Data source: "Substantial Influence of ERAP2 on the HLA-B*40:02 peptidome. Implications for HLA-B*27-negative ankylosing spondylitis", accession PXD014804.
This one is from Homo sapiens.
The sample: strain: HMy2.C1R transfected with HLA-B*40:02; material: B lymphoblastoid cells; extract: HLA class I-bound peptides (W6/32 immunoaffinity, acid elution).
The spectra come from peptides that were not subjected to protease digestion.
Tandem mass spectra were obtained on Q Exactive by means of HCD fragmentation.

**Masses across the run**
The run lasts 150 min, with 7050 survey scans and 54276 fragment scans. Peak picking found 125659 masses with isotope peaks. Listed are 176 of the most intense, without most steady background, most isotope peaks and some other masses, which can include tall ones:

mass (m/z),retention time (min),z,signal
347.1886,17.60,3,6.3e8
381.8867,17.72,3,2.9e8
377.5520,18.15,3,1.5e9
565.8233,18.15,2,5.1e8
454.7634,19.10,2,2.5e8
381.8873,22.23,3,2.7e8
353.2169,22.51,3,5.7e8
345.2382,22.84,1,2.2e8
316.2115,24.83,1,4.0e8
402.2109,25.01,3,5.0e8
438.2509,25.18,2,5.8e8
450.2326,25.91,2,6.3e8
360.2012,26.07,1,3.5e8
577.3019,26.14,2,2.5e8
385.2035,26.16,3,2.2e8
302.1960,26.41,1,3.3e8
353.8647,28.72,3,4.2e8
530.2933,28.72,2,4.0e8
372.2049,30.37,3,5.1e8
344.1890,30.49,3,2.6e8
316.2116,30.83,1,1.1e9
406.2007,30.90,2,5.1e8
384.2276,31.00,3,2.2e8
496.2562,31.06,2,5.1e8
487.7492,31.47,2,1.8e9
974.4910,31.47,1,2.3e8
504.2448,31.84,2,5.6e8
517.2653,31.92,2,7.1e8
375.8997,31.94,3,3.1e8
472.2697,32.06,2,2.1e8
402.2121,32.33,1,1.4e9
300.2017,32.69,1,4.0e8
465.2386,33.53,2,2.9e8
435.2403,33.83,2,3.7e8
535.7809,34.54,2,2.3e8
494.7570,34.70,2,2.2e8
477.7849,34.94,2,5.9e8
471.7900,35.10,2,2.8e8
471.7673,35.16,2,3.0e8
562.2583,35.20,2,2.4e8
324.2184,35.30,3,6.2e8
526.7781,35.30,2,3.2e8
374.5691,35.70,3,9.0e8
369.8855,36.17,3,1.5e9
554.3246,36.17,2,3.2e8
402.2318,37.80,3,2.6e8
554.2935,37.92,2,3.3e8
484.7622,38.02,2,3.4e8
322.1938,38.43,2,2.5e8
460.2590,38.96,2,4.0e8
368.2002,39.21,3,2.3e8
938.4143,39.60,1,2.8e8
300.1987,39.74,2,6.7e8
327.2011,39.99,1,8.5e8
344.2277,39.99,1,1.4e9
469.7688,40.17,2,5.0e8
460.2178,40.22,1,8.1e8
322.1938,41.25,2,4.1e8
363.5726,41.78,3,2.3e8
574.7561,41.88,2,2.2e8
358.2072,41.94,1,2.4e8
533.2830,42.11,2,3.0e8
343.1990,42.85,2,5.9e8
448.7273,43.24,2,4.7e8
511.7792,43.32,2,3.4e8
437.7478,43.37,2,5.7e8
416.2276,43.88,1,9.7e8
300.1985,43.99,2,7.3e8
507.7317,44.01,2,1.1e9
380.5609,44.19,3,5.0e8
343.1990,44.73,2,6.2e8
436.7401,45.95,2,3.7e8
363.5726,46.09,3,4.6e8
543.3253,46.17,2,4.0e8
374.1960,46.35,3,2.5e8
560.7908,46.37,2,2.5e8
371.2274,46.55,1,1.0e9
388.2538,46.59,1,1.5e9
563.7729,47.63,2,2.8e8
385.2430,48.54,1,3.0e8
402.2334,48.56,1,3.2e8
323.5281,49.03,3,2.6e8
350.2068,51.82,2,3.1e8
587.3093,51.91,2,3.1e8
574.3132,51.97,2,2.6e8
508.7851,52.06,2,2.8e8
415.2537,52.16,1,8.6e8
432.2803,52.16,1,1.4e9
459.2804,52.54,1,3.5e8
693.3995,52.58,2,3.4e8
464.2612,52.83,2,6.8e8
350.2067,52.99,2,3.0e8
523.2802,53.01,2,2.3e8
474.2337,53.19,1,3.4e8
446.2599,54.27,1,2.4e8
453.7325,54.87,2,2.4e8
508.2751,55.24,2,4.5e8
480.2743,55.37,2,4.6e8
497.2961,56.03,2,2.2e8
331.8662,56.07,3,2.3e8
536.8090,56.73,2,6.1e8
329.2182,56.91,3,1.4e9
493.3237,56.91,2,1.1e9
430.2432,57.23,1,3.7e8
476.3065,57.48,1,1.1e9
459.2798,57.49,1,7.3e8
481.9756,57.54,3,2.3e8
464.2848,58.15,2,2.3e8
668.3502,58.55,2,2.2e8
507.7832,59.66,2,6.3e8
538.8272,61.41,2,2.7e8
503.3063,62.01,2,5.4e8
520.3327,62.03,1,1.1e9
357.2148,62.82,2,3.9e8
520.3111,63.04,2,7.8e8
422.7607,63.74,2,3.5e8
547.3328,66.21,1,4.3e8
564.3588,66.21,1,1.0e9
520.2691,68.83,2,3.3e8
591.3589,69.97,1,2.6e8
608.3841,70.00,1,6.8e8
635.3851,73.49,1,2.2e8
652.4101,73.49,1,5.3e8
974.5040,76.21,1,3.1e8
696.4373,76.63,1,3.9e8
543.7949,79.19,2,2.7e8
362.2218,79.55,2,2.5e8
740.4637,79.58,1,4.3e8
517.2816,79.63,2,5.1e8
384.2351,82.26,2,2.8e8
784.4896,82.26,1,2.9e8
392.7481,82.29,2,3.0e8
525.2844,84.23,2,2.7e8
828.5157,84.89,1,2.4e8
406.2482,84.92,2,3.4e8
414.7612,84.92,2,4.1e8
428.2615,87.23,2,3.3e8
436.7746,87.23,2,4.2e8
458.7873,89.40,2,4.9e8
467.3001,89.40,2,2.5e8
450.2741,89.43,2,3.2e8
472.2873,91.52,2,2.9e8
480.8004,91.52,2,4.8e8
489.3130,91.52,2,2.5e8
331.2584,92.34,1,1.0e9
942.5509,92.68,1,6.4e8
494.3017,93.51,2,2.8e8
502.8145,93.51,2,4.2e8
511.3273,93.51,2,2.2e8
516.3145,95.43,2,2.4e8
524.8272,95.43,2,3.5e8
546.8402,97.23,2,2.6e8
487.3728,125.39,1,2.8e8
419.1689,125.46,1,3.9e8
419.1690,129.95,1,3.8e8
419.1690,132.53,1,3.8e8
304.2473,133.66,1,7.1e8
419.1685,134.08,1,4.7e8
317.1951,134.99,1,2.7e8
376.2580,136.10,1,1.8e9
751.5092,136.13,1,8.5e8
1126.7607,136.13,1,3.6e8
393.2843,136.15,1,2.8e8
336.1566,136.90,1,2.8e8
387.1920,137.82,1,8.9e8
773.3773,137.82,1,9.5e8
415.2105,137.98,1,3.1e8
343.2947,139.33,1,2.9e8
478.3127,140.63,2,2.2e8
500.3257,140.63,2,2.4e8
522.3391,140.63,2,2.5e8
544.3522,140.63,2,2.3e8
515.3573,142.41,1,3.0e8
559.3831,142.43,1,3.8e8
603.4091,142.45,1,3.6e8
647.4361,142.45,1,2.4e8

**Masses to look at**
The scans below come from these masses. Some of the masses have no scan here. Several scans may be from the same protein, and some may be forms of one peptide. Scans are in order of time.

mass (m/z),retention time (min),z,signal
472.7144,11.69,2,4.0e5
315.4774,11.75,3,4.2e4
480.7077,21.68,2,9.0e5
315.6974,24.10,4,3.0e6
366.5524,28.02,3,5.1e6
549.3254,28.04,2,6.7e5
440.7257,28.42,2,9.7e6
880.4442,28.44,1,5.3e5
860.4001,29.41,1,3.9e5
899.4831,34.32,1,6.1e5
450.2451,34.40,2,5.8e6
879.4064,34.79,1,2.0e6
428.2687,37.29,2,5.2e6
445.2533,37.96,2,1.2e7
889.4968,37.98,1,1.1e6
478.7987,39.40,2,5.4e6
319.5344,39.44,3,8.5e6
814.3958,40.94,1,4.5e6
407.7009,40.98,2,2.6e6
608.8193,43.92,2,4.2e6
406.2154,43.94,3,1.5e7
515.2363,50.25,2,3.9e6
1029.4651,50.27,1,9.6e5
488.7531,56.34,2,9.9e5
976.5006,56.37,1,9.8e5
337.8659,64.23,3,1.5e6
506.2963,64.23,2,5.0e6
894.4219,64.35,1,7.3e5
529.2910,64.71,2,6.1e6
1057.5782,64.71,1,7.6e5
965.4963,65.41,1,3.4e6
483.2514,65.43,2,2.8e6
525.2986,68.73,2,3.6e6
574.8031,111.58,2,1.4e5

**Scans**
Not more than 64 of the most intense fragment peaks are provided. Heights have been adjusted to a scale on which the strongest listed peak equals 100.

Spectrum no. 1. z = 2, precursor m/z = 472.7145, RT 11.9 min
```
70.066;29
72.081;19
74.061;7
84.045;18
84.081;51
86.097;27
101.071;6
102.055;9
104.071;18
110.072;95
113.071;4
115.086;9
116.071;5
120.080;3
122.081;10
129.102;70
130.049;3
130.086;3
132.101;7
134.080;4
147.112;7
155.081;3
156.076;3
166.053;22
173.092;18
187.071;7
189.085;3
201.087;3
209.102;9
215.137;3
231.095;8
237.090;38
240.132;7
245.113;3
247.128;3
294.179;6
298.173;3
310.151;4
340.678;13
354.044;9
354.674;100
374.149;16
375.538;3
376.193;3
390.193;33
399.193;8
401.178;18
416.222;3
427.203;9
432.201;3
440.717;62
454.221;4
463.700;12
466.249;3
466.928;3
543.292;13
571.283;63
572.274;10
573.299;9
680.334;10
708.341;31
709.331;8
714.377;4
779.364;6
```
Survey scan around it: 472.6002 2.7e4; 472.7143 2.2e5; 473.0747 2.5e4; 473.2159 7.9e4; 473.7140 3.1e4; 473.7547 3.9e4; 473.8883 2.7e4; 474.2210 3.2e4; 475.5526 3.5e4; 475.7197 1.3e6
Fragment annotation: y1 +M[Oxidation] = 166.05 | y2 +A = 237.09 | y3 +H = 374.15 | b3 +RED = 401.18 | b5 +AV = 571.28 | b6 +H = 708.34 | b6^2+ = 354.67 | b7^2+ +A = 390.19 | y2-CH4SO = 173.09 | y3-CH4SO = 310.15 | a5 = 543.29 | prec-CH4SO^2+ = 440.72 | int(DA) = 187.07 | int(HA) = 209.10 | imm. V = 72.08 | imm. E-H2O = 84.05 | imm. E = 102.06 | imm. H = 110.07
Suggested sequence: REDAVHAM[Oxidation]
ID confidence: 0.95
Other possibilities: nothing close
From: RNA-binding protein 47 (RBM47, A0AV96)

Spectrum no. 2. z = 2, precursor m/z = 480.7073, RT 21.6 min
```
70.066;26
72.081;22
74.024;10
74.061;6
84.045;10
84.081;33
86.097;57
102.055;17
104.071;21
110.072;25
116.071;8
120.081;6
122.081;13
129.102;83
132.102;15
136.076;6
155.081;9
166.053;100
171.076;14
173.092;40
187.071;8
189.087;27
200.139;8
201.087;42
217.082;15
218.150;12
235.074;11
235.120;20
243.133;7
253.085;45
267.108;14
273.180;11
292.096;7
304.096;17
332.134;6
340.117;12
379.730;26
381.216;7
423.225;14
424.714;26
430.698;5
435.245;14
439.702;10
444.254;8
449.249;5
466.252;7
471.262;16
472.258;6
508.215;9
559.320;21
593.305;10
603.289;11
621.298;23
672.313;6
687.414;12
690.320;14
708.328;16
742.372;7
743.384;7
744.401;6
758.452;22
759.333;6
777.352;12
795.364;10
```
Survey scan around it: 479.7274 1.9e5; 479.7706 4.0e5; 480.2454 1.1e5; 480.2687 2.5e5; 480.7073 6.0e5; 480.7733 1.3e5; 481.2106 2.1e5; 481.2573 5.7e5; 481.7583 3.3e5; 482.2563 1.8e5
Fragment annotation: y1 +M[Oxidation] = 166.05 | y2 +S = 253.09 | b2 +HE = 267.11 | b7 = 708.33 | b8 +S = 795.36 | y2-CH4SO = 189.09 | y2-H2O = 235.07 | y3-H2O = 292.10 | b7-H2O = 690.32 | b8-H2O = 777.35 | imm. P = 70.07 | imm. E-H2O = 84.05 | imm. L/I = 86.10 | imm. E = 102.06 | imm. H = 110.07
Suggested sequence: HEPSSIGSM[Oxidation]
ID confidence: 0.90
Other possibilities: nothing close
From: Hyccin (HYCC1, Q9BYI3)

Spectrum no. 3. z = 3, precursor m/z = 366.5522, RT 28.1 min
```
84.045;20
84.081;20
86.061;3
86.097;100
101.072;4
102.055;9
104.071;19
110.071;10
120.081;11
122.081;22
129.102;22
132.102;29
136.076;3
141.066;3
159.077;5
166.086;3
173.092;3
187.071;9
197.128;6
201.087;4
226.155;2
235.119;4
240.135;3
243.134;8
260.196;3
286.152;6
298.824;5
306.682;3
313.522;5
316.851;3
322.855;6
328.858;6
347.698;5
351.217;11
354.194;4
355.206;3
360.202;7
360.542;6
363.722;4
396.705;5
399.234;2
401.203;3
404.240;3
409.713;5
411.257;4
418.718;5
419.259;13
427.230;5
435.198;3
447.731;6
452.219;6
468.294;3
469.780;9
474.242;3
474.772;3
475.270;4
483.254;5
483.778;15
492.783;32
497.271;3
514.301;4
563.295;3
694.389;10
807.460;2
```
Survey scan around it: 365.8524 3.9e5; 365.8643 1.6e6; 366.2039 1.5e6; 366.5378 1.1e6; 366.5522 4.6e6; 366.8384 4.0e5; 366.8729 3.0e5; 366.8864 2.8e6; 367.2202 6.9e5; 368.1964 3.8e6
Fragment annotation: y1 +L = 132.10 | b2 +RE = 286.15 | b3 +L = 399.23 | b5^2+ +GR = 306.68 | b6^2+ +P = 355.21 | b7^2+ +K = 419.26 | b8^2+ +E = 483.78 | y2-H2O = 243.13 | b8-H2O^2+ = 474.77 | b8-NH3^2+ = 475.27 | prec-H2O^3+ = 360.54 | imm. E-H2O = 84.05 | imm. K-NH3 = 84.08 | imm. L/I = 86.10 | imm. E = 102.06
Suggested sequence: RELGRPKEL
ID confidence: 0.99
Other possibilities: nothing close
From: Zinc finger protein 263 (ZNF263, O14978)

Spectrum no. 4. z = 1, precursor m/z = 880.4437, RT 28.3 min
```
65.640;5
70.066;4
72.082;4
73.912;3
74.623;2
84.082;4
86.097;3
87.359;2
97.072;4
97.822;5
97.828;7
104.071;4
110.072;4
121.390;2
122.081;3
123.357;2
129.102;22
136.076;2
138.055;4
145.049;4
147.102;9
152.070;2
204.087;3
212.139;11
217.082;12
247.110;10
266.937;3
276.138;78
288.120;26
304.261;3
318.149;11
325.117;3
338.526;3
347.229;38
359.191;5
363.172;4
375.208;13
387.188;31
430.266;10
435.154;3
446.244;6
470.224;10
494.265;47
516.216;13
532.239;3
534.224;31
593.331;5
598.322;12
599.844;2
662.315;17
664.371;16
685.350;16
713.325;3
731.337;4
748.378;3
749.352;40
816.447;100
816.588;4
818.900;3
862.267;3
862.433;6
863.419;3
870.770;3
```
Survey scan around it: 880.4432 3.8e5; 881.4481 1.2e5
Fragment annotation: y3 +KSL = 347.23 | y4 +M[Oxidation] = 494.27 | y5 +V = 593.33 | y6 +A = 664.37 | b2 +SE = 217.08 | b3 +A = 288.12 | b4 +V = 387.19 | b5 +M[Oxidation] = 534.22 | b6 +K = 662.32 | b7 +S = 749.35 | y4-CH4SO = 430.27 | b5-CH4SO = 470.22 | b5-H2O = 516.22 | b6-CH4SO = 598.32 | b7-CH4SO = 685.35 | b7-H2O = 731.34 | a4 = 359.19 | prec-CH4SO = 816.45 | prec-H2O = 862.43 | prec-NH3 = 863.42 | int(VM[Oxidation]) = 247.11 | int(M[Oxidation]K) = 276.14 | int(AVM[Oxidation]) = 318.15 | int(M[Oxidation]KS) = 363.17 | int(VM[Oxidation]K) = 375.21 | int(AVM[Oxidation]K) = 446.24 | imm. V = 72.08 | imm. K-NH3 = 84.08 | imm. L/I = 86.10
Suggested sequence: SEAVM[Oxidation]KSL
ID confidence: 0.99
Other possibilities: nothing close
From: Deoxynucleotidyltransferase terminal-interacting protein 2 (DNTTIP2, Q5QJE6)

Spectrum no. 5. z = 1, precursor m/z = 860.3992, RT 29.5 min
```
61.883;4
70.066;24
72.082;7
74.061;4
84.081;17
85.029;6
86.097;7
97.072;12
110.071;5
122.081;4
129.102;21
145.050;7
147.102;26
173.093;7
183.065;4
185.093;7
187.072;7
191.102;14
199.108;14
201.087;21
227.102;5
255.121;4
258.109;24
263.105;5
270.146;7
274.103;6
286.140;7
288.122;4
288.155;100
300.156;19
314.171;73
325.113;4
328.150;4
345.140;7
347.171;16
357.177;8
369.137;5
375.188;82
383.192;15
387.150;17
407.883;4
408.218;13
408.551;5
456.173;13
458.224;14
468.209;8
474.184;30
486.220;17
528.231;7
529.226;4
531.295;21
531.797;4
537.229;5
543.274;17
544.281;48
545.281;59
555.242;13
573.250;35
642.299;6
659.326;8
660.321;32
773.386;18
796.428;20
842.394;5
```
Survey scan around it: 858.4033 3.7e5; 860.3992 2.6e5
Fragment annotation: y2 +TA = 191.10 | y3 +P = 288.16 | y4 +S = 375.19 | b2 +GE = 187.07 | b3 +A = 258.11 | b4 +E = 387.15 | b5 +V = 486.22 | b6 +S = 573.25 | y2-H2O = 173.09 | y3-H2O = 270.15 | y4-H2O = 357.18 | b4-H2O = 369.14 | b5-H2O = 468.21 | b6-H2O = 555.24 | a5 = 458.22 | prec-H2O = 842.39 | int(SPT) = 286.14 | int(AEV) = 300.16 | imm. P = 70.07 | imm. V = 72.08 | imm. T = 74.06
Suggested sequence: GEAEVSPTA
ID confidence: 0.99
Other possibilities: nothing close
From: Interferon regulatory factor 2-binding protein 1 (IRF2BP1, Q8IU81)

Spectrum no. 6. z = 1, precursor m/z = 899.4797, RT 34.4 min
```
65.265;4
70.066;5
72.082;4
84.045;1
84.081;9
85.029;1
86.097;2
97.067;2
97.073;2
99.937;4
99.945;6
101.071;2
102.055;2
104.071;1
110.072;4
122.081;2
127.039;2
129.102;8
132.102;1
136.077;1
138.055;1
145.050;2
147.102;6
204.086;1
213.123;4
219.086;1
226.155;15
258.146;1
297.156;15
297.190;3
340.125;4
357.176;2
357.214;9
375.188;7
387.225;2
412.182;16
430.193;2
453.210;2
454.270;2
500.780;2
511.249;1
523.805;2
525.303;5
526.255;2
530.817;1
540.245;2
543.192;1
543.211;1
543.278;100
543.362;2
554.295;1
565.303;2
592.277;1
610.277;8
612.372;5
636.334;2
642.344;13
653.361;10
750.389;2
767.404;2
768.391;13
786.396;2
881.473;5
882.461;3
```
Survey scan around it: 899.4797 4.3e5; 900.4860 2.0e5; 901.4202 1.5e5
Fragment annotation: y1 +L = 132.10 | y3 +QD = 375.19 | y5 +PA = 543.28 | y6 +V = 642.34 | b2 +KE = 258.15 | b3 +V = 357.21 | b4 +P = 454.27 | b5 +A = 525.30 | b6 +Q = 653.36 | b7 +D = 768.39 | y3-H2O = 357.18 | y5-NH3 = 526.26 | b6-NH3 = 636.33 | prec-H2O = 881.47 | prec-NH3 = 882.46 | int(PAQ) = 297.16 | int(PAQD) = 412.18 | imm. P = 70.07 | imm. V = 72.08 | imm. E-H2O = 84.05 | imm. K-NH3 = 84.08 | imm. L/I = 86.10 | imm. Q = 101.07 | imm. E = 102.06
Suggested sequence: KEVPAQDL
ID confidence: 0.99
Other possibilities: nothing close
From: Cell division cycle 7-related protein kinase (CDC7, O00311)

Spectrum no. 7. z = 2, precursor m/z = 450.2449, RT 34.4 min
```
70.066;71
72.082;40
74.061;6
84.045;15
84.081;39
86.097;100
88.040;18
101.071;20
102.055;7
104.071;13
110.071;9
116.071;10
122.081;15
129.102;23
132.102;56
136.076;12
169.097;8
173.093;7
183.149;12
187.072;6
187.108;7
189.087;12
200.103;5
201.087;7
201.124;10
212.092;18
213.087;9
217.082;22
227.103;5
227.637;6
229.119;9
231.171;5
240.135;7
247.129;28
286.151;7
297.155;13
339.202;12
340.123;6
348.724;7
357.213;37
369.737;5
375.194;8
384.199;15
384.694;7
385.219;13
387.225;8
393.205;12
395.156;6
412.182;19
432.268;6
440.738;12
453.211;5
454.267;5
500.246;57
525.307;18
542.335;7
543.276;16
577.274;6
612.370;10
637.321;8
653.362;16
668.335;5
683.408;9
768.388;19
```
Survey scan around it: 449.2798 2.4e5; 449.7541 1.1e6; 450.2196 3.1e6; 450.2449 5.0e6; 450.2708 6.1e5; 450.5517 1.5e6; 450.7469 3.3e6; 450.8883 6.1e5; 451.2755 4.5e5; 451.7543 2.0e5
Same neutral mass as scan 6, in a different charge state and at about the same time. The peaks in common include scan 6's b3, b4, b5, b6, b7, y1 and y5.
Fragment annotation: y1 +L = 132.10 | y2 +D = 247.13 | y5 +PAQ = 543.28 | b3 +KEV = 357.21 | b4 +P = 454.27 | b4^2+ = 227.64 | b5 +A = 525.31 | b6 +Q = 653.36 | b7 +D = 768.39 | b7^2+ = 384.69 | y2-H2O = 229.12 | b2-H2O = 240.14 | b3-H2O = 339.20 | int(PA) = 169.10 | int(AQ) = 200.10 | int(PAQ) = 297.16 | int(PAQD) = 412.18 | imm. P = 70.07 | imm. V = 72.08 | imm. E-H2O = 84.05 | imm. K-NH3 = 84.08 | imm. L/I = 86.10 | imm. D = 88.04 | imm. Q = 101.07 | imm. E = 102.06
Suggested sequence: KEVPAQDL
ID confidence: 0.99
Other possibilities: nothing close
From: Cell division cycle 7-related protein kinase (CDC7, O00311)

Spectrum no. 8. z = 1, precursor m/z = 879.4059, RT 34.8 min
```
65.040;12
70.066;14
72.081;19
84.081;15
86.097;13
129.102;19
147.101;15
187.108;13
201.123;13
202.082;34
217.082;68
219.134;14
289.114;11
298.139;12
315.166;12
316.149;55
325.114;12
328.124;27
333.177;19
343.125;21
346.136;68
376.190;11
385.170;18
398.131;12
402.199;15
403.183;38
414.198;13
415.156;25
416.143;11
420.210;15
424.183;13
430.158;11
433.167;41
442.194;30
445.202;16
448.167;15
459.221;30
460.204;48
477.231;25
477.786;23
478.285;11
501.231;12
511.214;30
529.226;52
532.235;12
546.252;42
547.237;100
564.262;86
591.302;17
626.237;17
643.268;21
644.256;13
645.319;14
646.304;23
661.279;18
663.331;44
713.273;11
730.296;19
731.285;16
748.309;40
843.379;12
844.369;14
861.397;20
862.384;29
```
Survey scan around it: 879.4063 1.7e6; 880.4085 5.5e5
Fragment annotation: y2 +SL = 219.13 | y3 +N = 333.18 | y4 +S = 420.21 | y5 +G = 477.23 | y6 +S = 564.26 | y7 +V = 663.33 | b2 +SE = 217.08 | b3 +V = 316.15 | b4 +S = 403.18 | b5 +G = 460.20 | b6 +S = 547.24 | b7 +N = 661.28 | b8 +S = 748.31 | y2-H2O = 201.12 | y3-H2O = 315.17 | y4-H2O = 402.20 | y5-H2O = 459.22 | y6-H2O = 546.25 | y7-H2O = 645.32 | y7-NH3 = 646.30 | b4-H2O = 385.17 | b5-H2O = 442.19 | b6-H2O = 529.23 | b7-H2O = 643.27 | b7-NH3 = 644.26 | b8-H2O = 730.30 | b8-NH3 = 731.29 | prec-H2O = 861.40 | prec-NH3 = 862.38 | int(VS) = 187.11 | int(SN) = 202.08 | int(SNS) = 289.11 | int(SGSN) = 346.14 | imm. V = 72.08 | imm. L/I = 86.10
Suggested sequence: SEVSGSNSL
ID confidence: 0.99
Other possibilities: nothing close
From: Zinc finger protein 445 (ZNF445, P59923)

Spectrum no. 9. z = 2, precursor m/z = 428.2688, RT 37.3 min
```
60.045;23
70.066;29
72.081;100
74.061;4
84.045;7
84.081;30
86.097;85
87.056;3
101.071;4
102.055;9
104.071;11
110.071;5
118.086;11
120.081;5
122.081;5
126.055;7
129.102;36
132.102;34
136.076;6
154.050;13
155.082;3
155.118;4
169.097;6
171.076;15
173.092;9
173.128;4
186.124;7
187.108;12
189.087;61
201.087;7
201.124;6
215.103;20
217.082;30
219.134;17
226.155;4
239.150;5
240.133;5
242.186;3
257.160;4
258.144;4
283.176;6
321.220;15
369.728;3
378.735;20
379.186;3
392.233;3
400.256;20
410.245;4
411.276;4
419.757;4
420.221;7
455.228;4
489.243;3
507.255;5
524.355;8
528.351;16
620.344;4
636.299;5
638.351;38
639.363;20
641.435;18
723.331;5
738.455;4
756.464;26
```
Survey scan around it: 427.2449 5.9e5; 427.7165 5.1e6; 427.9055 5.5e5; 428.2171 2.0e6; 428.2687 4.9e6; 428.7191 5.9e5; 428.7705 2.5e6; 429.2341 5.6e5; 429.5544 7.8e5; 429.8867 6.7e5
Fragment annotation: y1 +V = 118.09 | y4 +GPK = 400.26 | y5 +K = 528.35 | y6 +I = 641.44 | y6^2+ = 321.22 | y7 +D = 756.46 | y7^2+ = 378.74 | b2 +VD = 215.10 | b7 = 738.46 | b7^2+ = 369.73 | a2 = 187.11 | prec-NH3^2+ = 419.76 | int(GP) = 155.08 | int(KG) = 186.12 | int(PK) = 226.16 | int(IK) = 242.19 | int(KGP) = 283.18 | imm. P = 70.07 | imm. V = 72.08 | imm. K-NH3 = 84.08 | imm. L/I = 86.10
Suggested sequence: VDIKGPKV
ID confidence: 0.50
Other possibilities: VDLKGPKV, probability 0.50
From: Neuroblast differentiation-associated protein AHNAK (AHNAK, Q09666)

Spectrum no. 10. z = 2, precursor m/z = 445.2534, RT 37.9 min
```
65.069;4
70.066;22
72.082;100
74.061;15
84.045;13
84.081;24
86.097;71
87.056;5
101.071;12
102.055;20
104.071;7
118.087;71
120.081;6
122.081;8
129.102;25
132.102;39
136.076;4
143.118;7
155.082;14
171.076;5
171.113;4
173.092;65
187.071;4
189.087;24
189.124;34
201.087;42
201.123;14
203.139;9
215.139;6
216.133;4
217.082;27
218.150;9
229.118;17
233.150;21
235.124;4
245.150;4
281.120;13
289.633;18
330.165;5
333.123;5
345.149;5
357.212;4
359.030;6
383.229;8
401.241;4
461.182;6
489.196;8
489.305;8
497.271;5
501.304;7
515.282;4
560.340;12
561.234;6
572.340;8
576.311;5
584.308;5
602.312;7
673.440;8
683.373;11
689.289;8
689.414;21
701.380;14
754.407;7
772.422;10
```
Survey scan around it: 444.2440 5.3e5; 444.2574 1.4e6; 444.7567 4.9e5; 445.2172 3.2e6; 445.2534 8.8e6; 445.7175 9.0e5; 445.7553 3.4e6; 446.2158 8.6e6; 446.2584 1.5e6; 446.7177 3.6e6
Fragment annotation: y1 +V = 118.09 | y2 +A = 189.12 | y7 = 689.41 | b2 +AE = 201.09 | b5 +SKV = 515.28 | b6 +S = 602.31 | b7 +V = 701.38 | b8 +A = 772.42 | y2-H2O = 171.11 | y4-H2O = 357.21 | b5-H2O = 497.27 | b6-H2O = 584.31 | b7-H2O = 683.37 | b8-H2O = 754.41 | a2 = 173.09 | int(ES-CO) = 189.09 | int(SK) = 216.13 | int(ES) = 217.08 | imm. V = 72.08 | imm. E-H2O = 84.05 | imm. K-NH3 = 84.08 | imm. E = 102.06
Suggested sequence: AESKVSVAV
ID confidence: 0.98
Other possibilities: nothing close
From: Protein SCAF11 (SCAF11, Q99590)

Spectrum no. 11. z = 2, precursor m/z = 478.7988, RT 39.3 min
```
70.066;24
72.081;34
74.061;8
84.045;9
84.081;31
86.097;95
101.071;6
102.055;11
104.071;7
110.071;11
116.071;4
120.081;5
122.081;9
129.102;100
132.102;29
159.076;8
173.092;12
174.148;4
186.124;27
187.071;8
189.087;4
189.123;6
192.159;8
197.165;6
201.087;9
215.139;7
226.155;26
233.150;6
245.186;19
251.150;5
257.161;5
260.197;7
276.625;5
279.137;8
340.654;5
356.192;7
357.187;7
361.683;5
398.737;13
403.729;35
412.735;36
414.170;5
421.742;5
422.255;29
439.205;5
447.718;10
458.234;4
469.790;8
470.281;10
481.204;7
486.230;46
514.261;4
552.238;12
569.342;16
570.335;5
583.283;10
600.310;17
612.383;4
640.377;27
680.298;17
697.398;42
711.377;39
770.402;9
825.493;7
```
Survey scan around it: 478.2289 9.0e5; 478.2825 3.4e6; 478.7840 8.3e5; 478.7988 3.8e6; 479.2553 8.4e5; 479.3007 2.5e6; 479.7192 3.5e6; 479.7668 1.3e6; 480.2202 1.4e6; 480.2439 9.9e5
Fragment annotation: y1 +L = 132.10 | y2 +K = 260.20 | b2 +AE = 201.09 | b3 +R = 357.19 | b5 +LV = 569.34 | b6 +A = 640.38 | b7 +G = 697.40 | b8 +K = 825.49 | a2 = 173.09 | a6 = 612.38 | prec-H2O^2+ = 469.79 | int(AGK) = 257.16 | imm. V = 72.08 | imm. E-H2O = 84.05 | imm. K-NH3 = 84.08 | imm. L/I = 86.10 | imm. E = 102.06
Suggested sequence: AERLVAGKL
ID confidence: 0.99
Other possibilities: nothing close
From: Dolichyl-diphosphooligosaccharide--protein glycosyltransferase subunit 1 (RPN1, P04843)

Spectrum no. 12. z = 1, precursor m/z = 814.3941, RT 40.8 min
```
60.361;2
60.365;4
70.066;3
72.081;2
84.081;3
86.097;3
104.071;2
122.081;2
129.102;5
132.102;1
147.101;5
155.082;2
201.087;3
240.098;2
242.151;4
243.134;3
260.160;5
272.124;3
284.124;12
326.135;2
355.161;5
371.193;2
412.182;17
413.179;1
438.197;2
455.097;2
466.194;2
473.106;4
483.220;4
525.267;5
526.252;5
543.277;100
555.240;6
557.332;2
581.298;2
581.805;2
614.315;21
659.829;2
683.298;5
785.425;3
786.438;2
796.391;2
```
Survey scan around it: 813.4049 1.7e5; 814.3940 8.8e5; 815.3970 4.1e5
Fragment annotation: y1 +L = 132.10 | y2 +Q = 260.16 | y5 +PGE = 543.28 | y6 +A = 614.32 | b2 +AE = 201.09 | b3 +A = 272.12 | b6 +PGE = 555.24 | b7 +Q = 683.30 | y2-H2O = 242.15 | y3-H2O = 371.19 | y5-H2O = 525.27 | y5-NH3 = 526.25 | int(PG) = 155.08 | int(PGE) = 284.12 | int(EAPG) = 355.16 | int(PGEQ) = 412.18 | imm. P = 70.07 | imm. L/I = 86.10
Suggested sequence: AEAPGEQL
ID confidence: 0.98
Other possibilities: nothing close
From: UPF0449 protein C19orf25 (C19orf25, Q9UFG5)

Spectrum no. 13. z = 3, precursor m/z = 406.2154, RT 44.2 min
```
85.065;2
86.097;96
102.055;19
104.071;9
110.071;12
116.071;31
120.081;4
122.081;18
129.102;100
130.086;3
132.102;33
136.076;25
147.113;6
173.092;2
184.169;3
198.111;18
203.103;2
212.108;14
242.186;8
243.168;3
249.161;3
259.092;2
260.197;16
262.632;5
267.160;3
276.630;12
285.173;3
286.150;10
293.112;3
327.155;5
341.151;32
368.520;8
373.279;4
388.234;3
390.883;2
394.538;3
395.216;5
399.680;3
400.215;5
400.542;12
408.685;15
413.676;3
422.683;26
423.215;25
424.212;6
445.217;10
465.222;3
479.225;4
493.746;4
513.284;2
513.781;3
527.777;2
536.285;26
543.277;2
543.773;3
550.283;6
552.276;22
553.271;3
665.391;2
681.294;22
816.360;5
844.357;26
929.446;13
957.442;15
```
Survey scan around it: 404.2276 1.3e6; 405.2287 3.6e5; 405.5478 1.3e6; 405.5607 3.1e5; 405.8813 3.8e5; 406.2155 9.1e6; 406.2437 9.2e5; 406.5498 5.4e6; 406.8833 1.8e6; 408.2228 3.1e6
Fragment annotation: y1 +L = 132.10 | y2 +K = 260.20 | y3 +L = 373.28 | y5 +EY = 665.39 | b2 +RE = 286.15 | b3^2+ +H = 212.11 | b4^2+ +E = 276.63 | b5 +E = 681.29 | b5^2+ = 341.15 | b6 +Y = 844.36 | b6^2+ = 422.68 | b7 +L = 957.44 | b7^2+ = 479.23 | b8^2+ +K = 543.28 | y2-H2O = 242.19 | y2-NH3 = 243.17 | b3-H2O^2+ = 203.10 | b6-H2O^2+ = 413.68 | a3 = 395.22 | a6 = 816.36 | a7 = 929.45 | prec-H2O^3+ = 400.22 | prec-NH3^3+ = 400.54 | int(EE) = 259.09 | int(EY) = 293.11 | imm. L/I = 86.10 | imm. E = 102.06 | imm. H = 110.07 | imm. Y = 136.08
Suggested sequence: REHEEYLKL
ID confidence: 0.99
Other possibilities: nothing close
From: DDRGK domain-containing protein 1 (DDRGK1, Q96HY6)

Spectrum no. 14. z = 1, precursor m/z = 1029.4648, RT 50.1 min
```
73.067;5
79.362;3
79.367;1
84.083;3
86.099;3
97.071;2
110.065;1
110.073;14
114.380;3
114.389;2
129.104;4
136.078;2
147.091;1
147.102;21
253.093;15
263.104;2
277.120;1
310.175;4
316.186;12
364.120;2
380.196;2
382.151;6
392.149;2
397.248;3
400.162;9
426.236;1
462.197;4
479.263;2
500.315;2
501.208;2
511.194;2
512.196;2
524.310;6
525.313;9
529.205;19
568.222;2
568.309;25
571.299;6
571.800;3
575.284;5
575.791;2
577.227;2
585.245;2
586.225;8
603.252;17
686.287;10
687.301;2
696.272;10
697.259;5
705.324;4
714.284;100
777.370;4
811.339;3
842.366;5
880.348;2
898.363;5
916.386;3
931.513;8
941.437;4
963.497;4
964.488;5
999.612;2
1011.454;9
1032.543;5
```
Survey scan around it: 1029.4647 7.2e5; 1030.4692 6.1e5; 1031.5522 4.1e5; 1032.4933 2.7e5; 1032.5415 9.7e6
Fragment annotation: y3 +PSL = 316.19 | y7 = 777.37 | b2 +HD = 253.09 | b3 +F = 400.16 | b4 +E = 529.21 | b5 +G = 586.23 | b6 +Q = 714.28 | b7 +P = 811.34 | b8 +S = 898.36 | y4-H2O = 426.24 | b4-H2O = 511.19 | b6-H2O = 696.27 | b6-NH3 = 697.26 | b8-H2O = 880.35 | a4 = 501.21 | a6 = 686.29 | prec-H2O = 1011.45 | int(DF) = 263.10 | int(FE) = 277.12 | int(FEGQ) = 462.20 | imm. L/I = 86.10 | imm. H = 110.07
Suggested sequence: HDFEGQPSL
ID confidence: 0.99
Other possibilities: nothing close
From: Mothers against decapentaplegic homolog 4 (SMAD4, Q13485)

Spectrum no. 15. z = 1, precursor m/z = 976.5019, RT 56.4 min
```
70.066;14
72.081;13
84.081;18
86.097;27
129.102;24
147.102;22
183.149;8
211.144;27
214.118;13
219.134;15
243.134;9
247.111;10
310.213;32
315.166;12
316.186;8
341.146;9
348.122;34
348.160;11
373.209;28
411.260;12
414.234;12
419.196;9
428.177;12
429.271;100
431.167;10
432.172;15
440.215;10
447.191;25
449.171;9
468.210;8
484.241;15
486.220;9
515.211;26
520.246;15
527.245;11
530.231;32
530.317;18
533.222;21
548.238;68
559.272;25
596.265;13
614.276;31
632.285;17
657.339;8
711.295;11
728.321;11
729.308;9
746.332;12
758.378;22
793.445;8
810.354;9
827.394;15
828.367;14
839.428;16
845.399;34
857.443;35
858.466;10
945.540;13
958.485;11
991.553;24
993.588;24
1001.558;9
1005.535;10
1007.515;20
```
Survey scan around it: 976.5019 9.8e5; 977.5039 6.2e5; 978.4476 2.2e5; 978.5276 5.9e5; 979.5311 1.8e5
Fragment annotation: y2 +VT = 219.13 | y4 +PL = 429.27 | y5 +T = 530.32 | b3 +AEM[Oxidation] = 348.12 | b4 +V = 447.19 | b5 +T = 548.24 | b7 +PL = 758.38 | b8 +V = 857.44 | y4-H2O = 411.26 | b5-CH4SO = 484.24 | b5-H2O = 530.23 | b8-CH4SO = 793.45 | b8-H2O = 839.43 | a4 = 419.20 | a5 = 520.25 | prec-H2O = 958.49 | int(PLV) = 310.21 | int(M[Oxidation]VT) = 348.16 | imm. P = 70.07 | imm. V = 72.08 | imm. L/I = 86.10
Suggested sequence: AEM[Oxidation]VTPLVT
ID confidence: 0.99
Other possibilities: nothing close
From: Protein FAN (NSMAF, Q92636)

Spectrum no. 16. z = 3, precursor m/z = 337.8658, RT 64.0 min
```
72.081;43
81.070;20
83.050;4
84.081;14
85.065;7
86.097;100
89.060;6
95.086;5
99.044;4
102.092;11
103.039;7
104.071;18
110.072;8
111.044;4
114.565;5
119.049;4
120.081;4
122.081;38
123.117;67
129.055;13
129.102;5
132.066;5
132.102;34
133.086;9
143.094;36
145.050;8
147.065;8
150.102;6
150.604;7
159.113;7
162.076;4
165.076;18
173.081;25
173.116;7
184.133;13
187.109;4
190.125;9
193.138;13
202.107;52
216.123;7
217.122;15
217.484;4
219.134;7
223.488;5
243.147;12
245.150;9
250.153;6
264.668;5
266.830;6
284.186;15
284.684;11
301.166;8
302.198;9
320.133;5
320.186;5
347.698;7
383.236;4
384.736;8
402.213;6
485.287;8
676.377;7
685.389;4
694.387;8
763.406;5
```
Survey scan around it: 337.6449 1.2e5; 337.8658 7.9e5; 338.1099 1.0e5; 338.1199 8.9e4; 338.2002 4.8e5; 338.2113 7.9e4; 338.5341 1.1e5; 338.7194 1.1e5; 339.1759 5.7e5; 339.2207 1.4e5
Fragment annotation: y1 +L = 132.10 | y2 +S = 219.13 | y7^2+ = 384.74 | b6 = 694.39 | b6^2+ = 347.70 | b6-H2O = 676.38 | imm. V = 72.08 | imm. K-NH3 = 84.08 | imm. L/I = 86.10 | imm. H = 110.07
Suggested sequence: KDHLLSVSL
ID confidence: 0.95
Other possibilities: nothing close
From: WD repeat-containing protein 1 (WDR1, O75083)

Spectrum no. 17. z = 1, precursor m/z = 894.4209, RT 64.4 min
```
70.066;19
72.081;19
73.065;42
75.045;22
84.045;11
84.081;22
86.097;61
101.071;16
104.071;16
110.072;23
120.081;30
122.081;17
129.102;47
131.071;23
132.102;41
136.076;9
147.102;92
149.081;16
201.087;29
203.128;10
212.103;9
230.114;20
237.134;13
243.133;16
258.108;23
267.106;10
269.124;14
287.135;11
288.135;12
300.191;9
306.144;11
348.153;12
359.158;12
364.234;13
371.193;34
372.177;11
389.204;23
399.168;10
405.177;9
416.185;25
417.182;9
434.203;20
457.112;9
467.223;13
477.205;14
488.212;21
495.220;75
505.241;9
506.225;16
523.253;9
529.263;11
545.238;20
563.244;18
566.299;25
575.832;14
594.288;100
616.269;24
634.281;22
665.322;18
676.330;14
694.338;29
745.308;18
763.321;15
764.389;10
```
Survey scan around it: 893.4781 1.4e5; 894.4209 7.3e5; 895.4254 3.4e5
Fragment annotation: y1 +L = 132.10 | y3 +QE = 389.20 | y6 +FGT = 694.34 | b2 +AE = 201.09 | b3 +F = 348.15 | b4 +G = 405.18 | b5 +T = 506.23 | b6 +Q = 634.28 | b7 +E = 763.32 | y2-H2O = 243.13 | y3-H2O = 371.19 | y5-H2O = 529.26 | y6-H2O = 676.33 | b5-H2O = 488.21 | b6-H2O = 616.27 | b7-H2O = 745.31 | int(GTQ-H2O) = 269.12 | int(GTQ) = 287.14 | int(FGT-H2O) = 288.14 | int(FGT) = 306.14 | int(TQE) = 359.16 | int(FGTQ) = 434.20 | imm. E-H2O = 84.05 | imm. L/I = 86.10 | imm. Q = 101.07 | imm. F = 120.08
Suggested sequence: AEFGTQEL
ID confidence: 0.99
Other possibilities: nothing close
From: Polycystin-1 (PKD1, P98161)

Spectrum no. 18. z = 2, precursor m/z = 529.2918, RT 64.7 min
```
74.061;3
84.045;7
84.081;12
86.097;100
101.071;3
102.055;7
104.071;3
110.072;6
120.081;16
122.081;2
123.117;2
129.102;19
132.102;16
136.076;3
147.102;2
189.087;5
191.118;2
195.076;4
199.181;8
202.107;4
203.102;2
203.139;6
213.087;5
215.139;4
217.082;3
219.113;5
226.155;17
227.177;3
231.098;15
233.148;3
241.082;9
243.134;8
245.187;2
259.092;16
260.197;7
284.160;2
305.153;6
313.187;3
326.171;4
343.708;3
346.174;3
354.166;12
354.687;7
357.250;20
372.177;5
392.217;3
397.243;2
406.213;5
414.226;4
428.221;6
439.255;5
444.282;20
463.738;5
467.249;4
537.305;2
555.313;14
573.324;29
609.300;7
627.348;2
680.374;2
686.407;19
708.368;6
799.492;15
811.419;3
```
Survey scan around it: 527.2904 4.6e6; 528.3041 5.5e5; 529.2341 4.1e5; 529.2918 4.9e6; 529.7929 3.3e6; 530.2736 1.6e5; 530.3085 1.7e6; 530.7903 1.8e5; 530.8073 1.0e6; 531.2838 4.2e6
Fragment annotation: y1 +L = 132.10 | y2 +K = 260.20 | y3 +P = 357.25 | y4 +S = 444.28 | y5 +E = 573.32 | y6 +I = 686.41 | y6^2+ = 343.71 | y7 +L = 799.49 | b2 +EE = 259.09 | b3 +L = 372.18 | y5-H2O = 555.31 | b2-H2O = 241.08 | b3-H2O = 354.17 | b4-H2O = 467.25 | a1 = 102.06 | a2 = 231.10 | int(ES-CO) = 189.09 | int(LI-CO) = 199.18 | int(EL-CO) = 215.14 | int(ES) = 217.08 | int(PK) = 226.16 | int(LI) = 227.18 | int(EL) = 243.13 | int(SPK) = 313.19 | imm. E-H2O = 84.05 | imm. K-NH3 = 84.08 | imm. L/I = 86.10
Suggested sequence: EELIESPKL
ID confidence: 0.99
Other possibilities: nothing close
From: Protein SCAF11 (SCAF11, Q99590)

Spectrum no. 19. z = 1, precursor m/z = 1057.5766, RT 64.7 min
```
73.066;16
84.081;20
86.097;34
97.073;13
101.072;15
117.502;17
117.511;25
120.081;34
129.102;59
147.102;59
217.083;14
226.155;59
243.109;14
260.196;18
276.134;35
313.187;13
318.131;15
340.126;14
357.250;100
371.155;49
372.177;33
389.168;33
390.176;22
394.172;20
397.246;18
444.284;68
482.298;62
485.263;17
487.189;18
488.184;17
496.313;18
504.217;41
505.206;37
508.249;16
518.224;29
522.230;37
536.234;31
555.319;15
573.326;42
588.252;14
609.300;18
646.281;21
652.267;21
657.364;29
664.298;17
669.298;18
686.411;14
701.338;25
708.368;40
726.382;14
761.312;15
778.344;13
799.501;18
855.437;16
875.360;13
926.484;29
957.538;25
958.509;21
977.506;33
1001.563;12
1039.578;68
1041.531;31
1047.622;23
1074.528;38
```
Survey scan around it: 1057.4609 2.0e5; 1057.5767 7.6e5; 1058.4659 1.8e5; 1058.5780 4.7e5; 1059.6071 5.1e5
The same neutral mass as scan 18, in a different charge state and at about the same time. The peaks in common include scan 18's b3, y2, y3, y4, y5, y6 and y7.
Fragment annotation: y2 +KL = 260.20 | y3 +P = 357.25 | y4 +S = 444.28 | y5 +E = 573.33 | y6 +I = 686.41 | y7 +L = 799.50 | b3 +EEL = 372.18 | b4 +I = 485.26 | b6 +ES = 701.34 | b8 +PK = 926.48 | y5-H2O = 555.32 | prec-H2O = 1039.58 | int(SPK) = 313.19 | imm. K-NH3 = 84.08 | imm. L/I = 86.10
Suggested sequence: EELIESPKL
ID confidence: 0.99
Other possibilities: nothing close
From: Protein SCAF11 (SCAF11, Q99590)

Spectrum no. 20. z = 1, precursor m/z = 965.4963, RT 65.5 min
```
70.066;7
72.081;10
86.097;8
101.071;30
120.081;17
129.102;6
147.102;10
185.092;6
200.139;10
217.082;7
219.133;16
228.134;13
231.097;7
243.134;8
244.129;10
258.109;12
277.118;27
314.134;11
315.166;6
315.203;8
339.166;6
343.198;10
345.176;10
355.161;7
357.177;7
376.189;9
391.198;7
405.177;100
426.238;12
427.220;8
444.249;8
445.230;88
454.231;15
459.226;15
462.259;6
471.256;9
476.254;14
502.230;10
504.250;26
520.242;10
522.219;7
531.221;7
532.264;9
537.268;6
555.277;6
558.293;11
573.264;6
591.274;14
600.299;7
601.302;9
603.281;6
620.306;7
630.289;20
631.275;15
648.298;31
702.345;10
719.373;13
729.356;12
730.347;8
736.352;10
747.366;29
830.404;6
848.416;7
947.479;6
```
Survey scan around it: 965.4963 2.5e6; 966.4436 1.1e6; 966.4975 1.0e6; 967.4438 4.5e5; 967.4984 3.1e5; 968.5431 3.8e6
Fragment annotation: y2 +TV = 219.13 | y5 +SGV = 462.26 | b2 +FE = 277.12 | b3 +Q = 405.18 | b4 +V = 504.25 | b5 +S = 591.27 | b6 +G = 648.30 | b7 +V = 747.37 | b8 +T = 848.42 | y5-H2O = 444.25 | b5-H2O = 573.26 | b6-H2O = 630.29 | b6-NH3 = 631.28 | b7-H2O = 729.36 | b7-NH3 = 730.35 | b8-H2O = 830.40 | a4 = 476.25 | a6 = 620.31 | a7 = 719.37 | prec-H2O = 947.48 | int(QV-CO) = 200.14 | int(QV) = 228.13 | int(VSG) = 244.13 | int(EQ) = 258.11 | int(QVS) = 315.17 | int(EQV-H2O) = 339.17 | int(VSGV) = 343.20 | int(SGVT) = 345.18 | int(EQV) = 357.18 | imm. V = 72.08 | imm. Q = 101.07 | imm. F = 120.08
Suggested sequence: FEQVSGVTV
ID confidence: 0.99
Other possibilities: nothing close
From: Hyccin (HYCC1, Q9BYI3)

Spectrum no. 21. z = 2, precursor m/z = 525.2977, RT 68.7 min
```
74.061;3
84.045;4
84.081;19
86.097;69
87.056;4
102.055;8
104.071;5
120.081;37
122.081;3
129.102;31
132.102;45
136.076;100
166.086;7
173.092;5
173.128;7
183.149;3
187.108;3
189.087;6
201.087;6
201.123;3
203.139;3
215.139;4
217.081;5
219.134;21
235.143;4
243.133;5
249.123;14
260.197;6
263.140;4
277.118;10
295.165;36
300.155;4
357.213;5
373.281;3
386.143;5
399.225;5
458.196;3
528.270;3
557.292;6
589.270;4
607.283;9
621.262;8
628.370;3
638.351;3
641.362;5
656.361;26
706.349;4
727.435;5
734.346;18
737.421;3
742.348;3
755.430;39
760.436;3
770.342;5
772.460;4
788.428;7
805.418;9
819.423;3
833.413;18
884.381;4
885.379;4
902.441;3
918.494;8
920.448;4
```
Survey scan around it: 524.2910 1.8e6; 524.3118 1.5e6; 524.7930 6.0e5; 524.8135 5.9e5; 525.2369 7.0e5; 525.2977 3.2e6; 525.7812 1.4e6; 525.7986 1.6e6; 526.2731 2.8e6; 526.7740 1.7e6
Fragment annotation: y1 +L = 132.10 | y2 +Y = 295.17 | b3 +KEV = 357.21 | b5 +EA = 557.29 | b6 +V = 656.36 | b7 +V = 755.43 | b8 +Y = 918.49 | b6-H2O = 638.35 | b7-H2O = 737.42 | a6 = 628.37 | a7 = 727.44 | int(EA-CO) = 173.09 | int(EA) = 201.09 | int(VY-CO) = 235.14 | int(VY) = 263.14 | int(VEA) = 300.16 | int(VEAV) = 399.23 | imm. E-H2O = 84.05 | imm. K-NH3 = 84.08 | imm. L/I = 86.10 | imm. E = 102.06 | imm. Y = 136.08
Suggested sequence: KEVEAVVYL
ID confidence: 0.99
Other possibilities: nothing close
From: 2-(3-amino-3-carboxypropyl)histidine synthase subunit 1 (DPH1, Q9BZG8)

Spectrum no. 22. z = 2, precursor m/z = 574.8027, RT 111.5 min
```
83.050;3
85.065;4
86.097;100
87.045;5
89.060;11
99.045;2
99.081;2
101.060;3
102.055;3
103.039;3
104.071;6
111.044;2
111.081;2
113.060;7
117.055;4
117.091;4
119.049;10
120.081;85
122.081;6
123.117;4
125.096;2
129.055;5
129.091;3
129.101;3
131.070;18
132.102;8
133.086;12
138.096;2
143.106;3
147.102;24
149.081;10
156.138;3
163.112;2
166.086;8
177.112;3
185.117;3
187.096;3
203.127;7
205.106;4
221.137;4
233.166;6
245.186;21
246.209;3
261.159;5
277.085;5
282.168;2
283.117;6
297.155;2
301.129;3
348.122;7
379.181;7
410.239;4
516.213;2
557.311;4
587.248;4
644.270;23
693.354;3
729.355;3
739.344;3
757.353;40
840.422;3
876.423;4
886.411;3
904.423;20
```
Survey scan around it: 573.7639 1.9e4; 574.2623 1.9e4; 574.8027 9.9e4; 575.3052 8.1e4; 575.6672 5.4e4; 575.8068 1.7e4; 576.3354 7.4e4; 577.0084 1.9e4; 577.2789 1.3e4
Fragment annotation: y1 +L = 132.10 | y2 +L = 245.19 | b2 +M[Oxidation]E = 277.09 | b3 +A = 348.12 | b5 +PA = 516.21 | b6 +A = 587.25 | b7 +G = 644.27 | b8 +L = 757.35 | b9 +F = 904.42 | b8-CH4SO = 693.35 | b8-H2O = 739.34 | b9-CH4SO = 840.42 | b9-H2O = 886.41 | a8 = 729.36 | a9 = 876.42 | int(LF-CO) = 233.17 | int(LF) = 261.16 | int(PAAG) = 297.16 | int(PAAGL) = 410.24 | int(PAAGLF) = 557.31 | imm. L/I = 86.10 | imm. E = 102.06 | imm. F = 120.08
Suggested sequence: M[Oxidation]EAPAAGLFLL
ID confidence: 0.99
Other possibilities: nothing close
From: Dolichyl-diphosphooligosaccharide--protein glycosyltransferase subunit 1 (RPN1, P04843)

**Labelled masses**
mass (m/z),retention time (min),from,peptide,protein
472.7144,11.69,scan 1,REDAVHAM[Oxidation],RBM47
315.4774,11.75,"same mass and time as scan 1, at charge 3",REDAVHAM[Oxidation],RBM47
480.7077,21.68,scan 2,HEPSSIGSM[Oxidation],HYCC1
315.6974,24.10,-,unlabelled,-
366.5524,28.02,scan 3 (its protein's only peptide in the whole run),RELGRPKEL,ZNF263 (rests on one peptide)
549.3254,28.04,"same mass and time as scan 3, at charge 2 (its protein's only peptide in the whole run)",RELGRPKEL,ZNF263 (rests on one peptide)
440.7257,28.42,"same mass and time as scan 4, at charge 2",SEAVM[Oxidation]KSL,DNTTIP2
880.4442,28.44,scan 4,SEAVM[Oxidation]KSL,DNTTIP2
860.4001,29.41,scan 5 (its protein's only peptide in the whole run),GEAEVSPTA,IRF2BP1 (rests on one peptide)
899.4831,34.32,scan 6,KEVPAQDL,CDC7
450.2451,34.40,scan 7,KEVPAQDL,CDC7
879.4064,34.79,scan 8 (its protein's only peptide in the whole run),SEVSGSNSL,ZNF445 (rests on one peptide)
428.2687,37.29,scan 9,VDIKGPKV (I or L uncertain),AHNAK
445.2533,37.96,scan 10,AESKVSVAV,SCAF11
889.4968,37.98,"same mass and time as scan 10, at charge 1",AESKVSVAV,SCAF11
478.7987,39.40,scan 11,AERLVAGKL,RPN1
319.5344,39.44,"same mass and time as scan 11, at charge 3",AERLVAGKL,RPN1
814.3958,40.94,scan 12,AEAPGEQL,C19orf25
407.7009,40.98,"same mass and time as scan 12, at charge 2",AEAPGEQL,C19orf25
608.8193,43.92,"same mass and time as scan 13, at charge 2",REHEEYLKL,DDRGK1
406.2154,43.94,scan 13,REHEEYLKL,DDRGK1
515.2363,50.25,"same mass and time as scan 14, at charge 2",HDFEGQPSL,SMAD4
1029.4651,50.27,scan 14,HDFEGQPSL,SMAD4
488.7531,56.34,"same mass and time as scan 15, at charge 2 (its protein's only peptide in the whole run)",AEM[Oxidation]VTPLVT,NSMAF (rests on one peptide)
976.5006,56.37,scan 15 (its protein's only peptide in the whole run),AEM[Oxidation]VTPLVT,NSMAF (rests on one peptide)
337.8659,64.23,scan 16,KDHLLSVSL,WDR1
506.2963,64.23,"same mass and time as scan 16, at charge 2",KDHLLSVSL,WDR1
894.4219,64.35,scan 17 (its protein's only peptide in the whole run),AEFGTQEL,PKD1 (rests on one peptide)
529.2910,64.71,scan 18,EELIESPKL,SCAF11
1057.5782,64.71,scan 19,EELIESPKL,SCAF11
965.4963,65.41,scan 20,FEQVSGVTV,HYCC1
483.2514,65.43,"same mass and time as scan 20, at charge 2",FEQVSGVTV,HYCC1
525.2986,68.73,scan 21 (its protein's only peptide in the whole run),KEVEAVVYL,DPH1 (rests on one peptide)
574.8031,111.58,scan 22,M[Oxidation]EAPAAGLFLL,RPN1

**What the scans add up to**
- Scans 2 and 20: 2 peptides of Hyccin (HYCC1, Q9BYI3). These scans cover residues 137-145 and 454-462 of its 521 residues.
- Scans 10, 18 and 19: 2 peptides of Protein SCAF11 (SCAF11, Q99590). These scans cover residues 603-611 and 1356-1364 of its 1463 residues.
- Scans 11 and 22: 2 peptides of Dolichyl-diphosphooligosaccharide--protein glycosyltransferase subunit 1 (RPN1, P04843). These scans cover residues 1-11 and 569-577 of its 607 residues.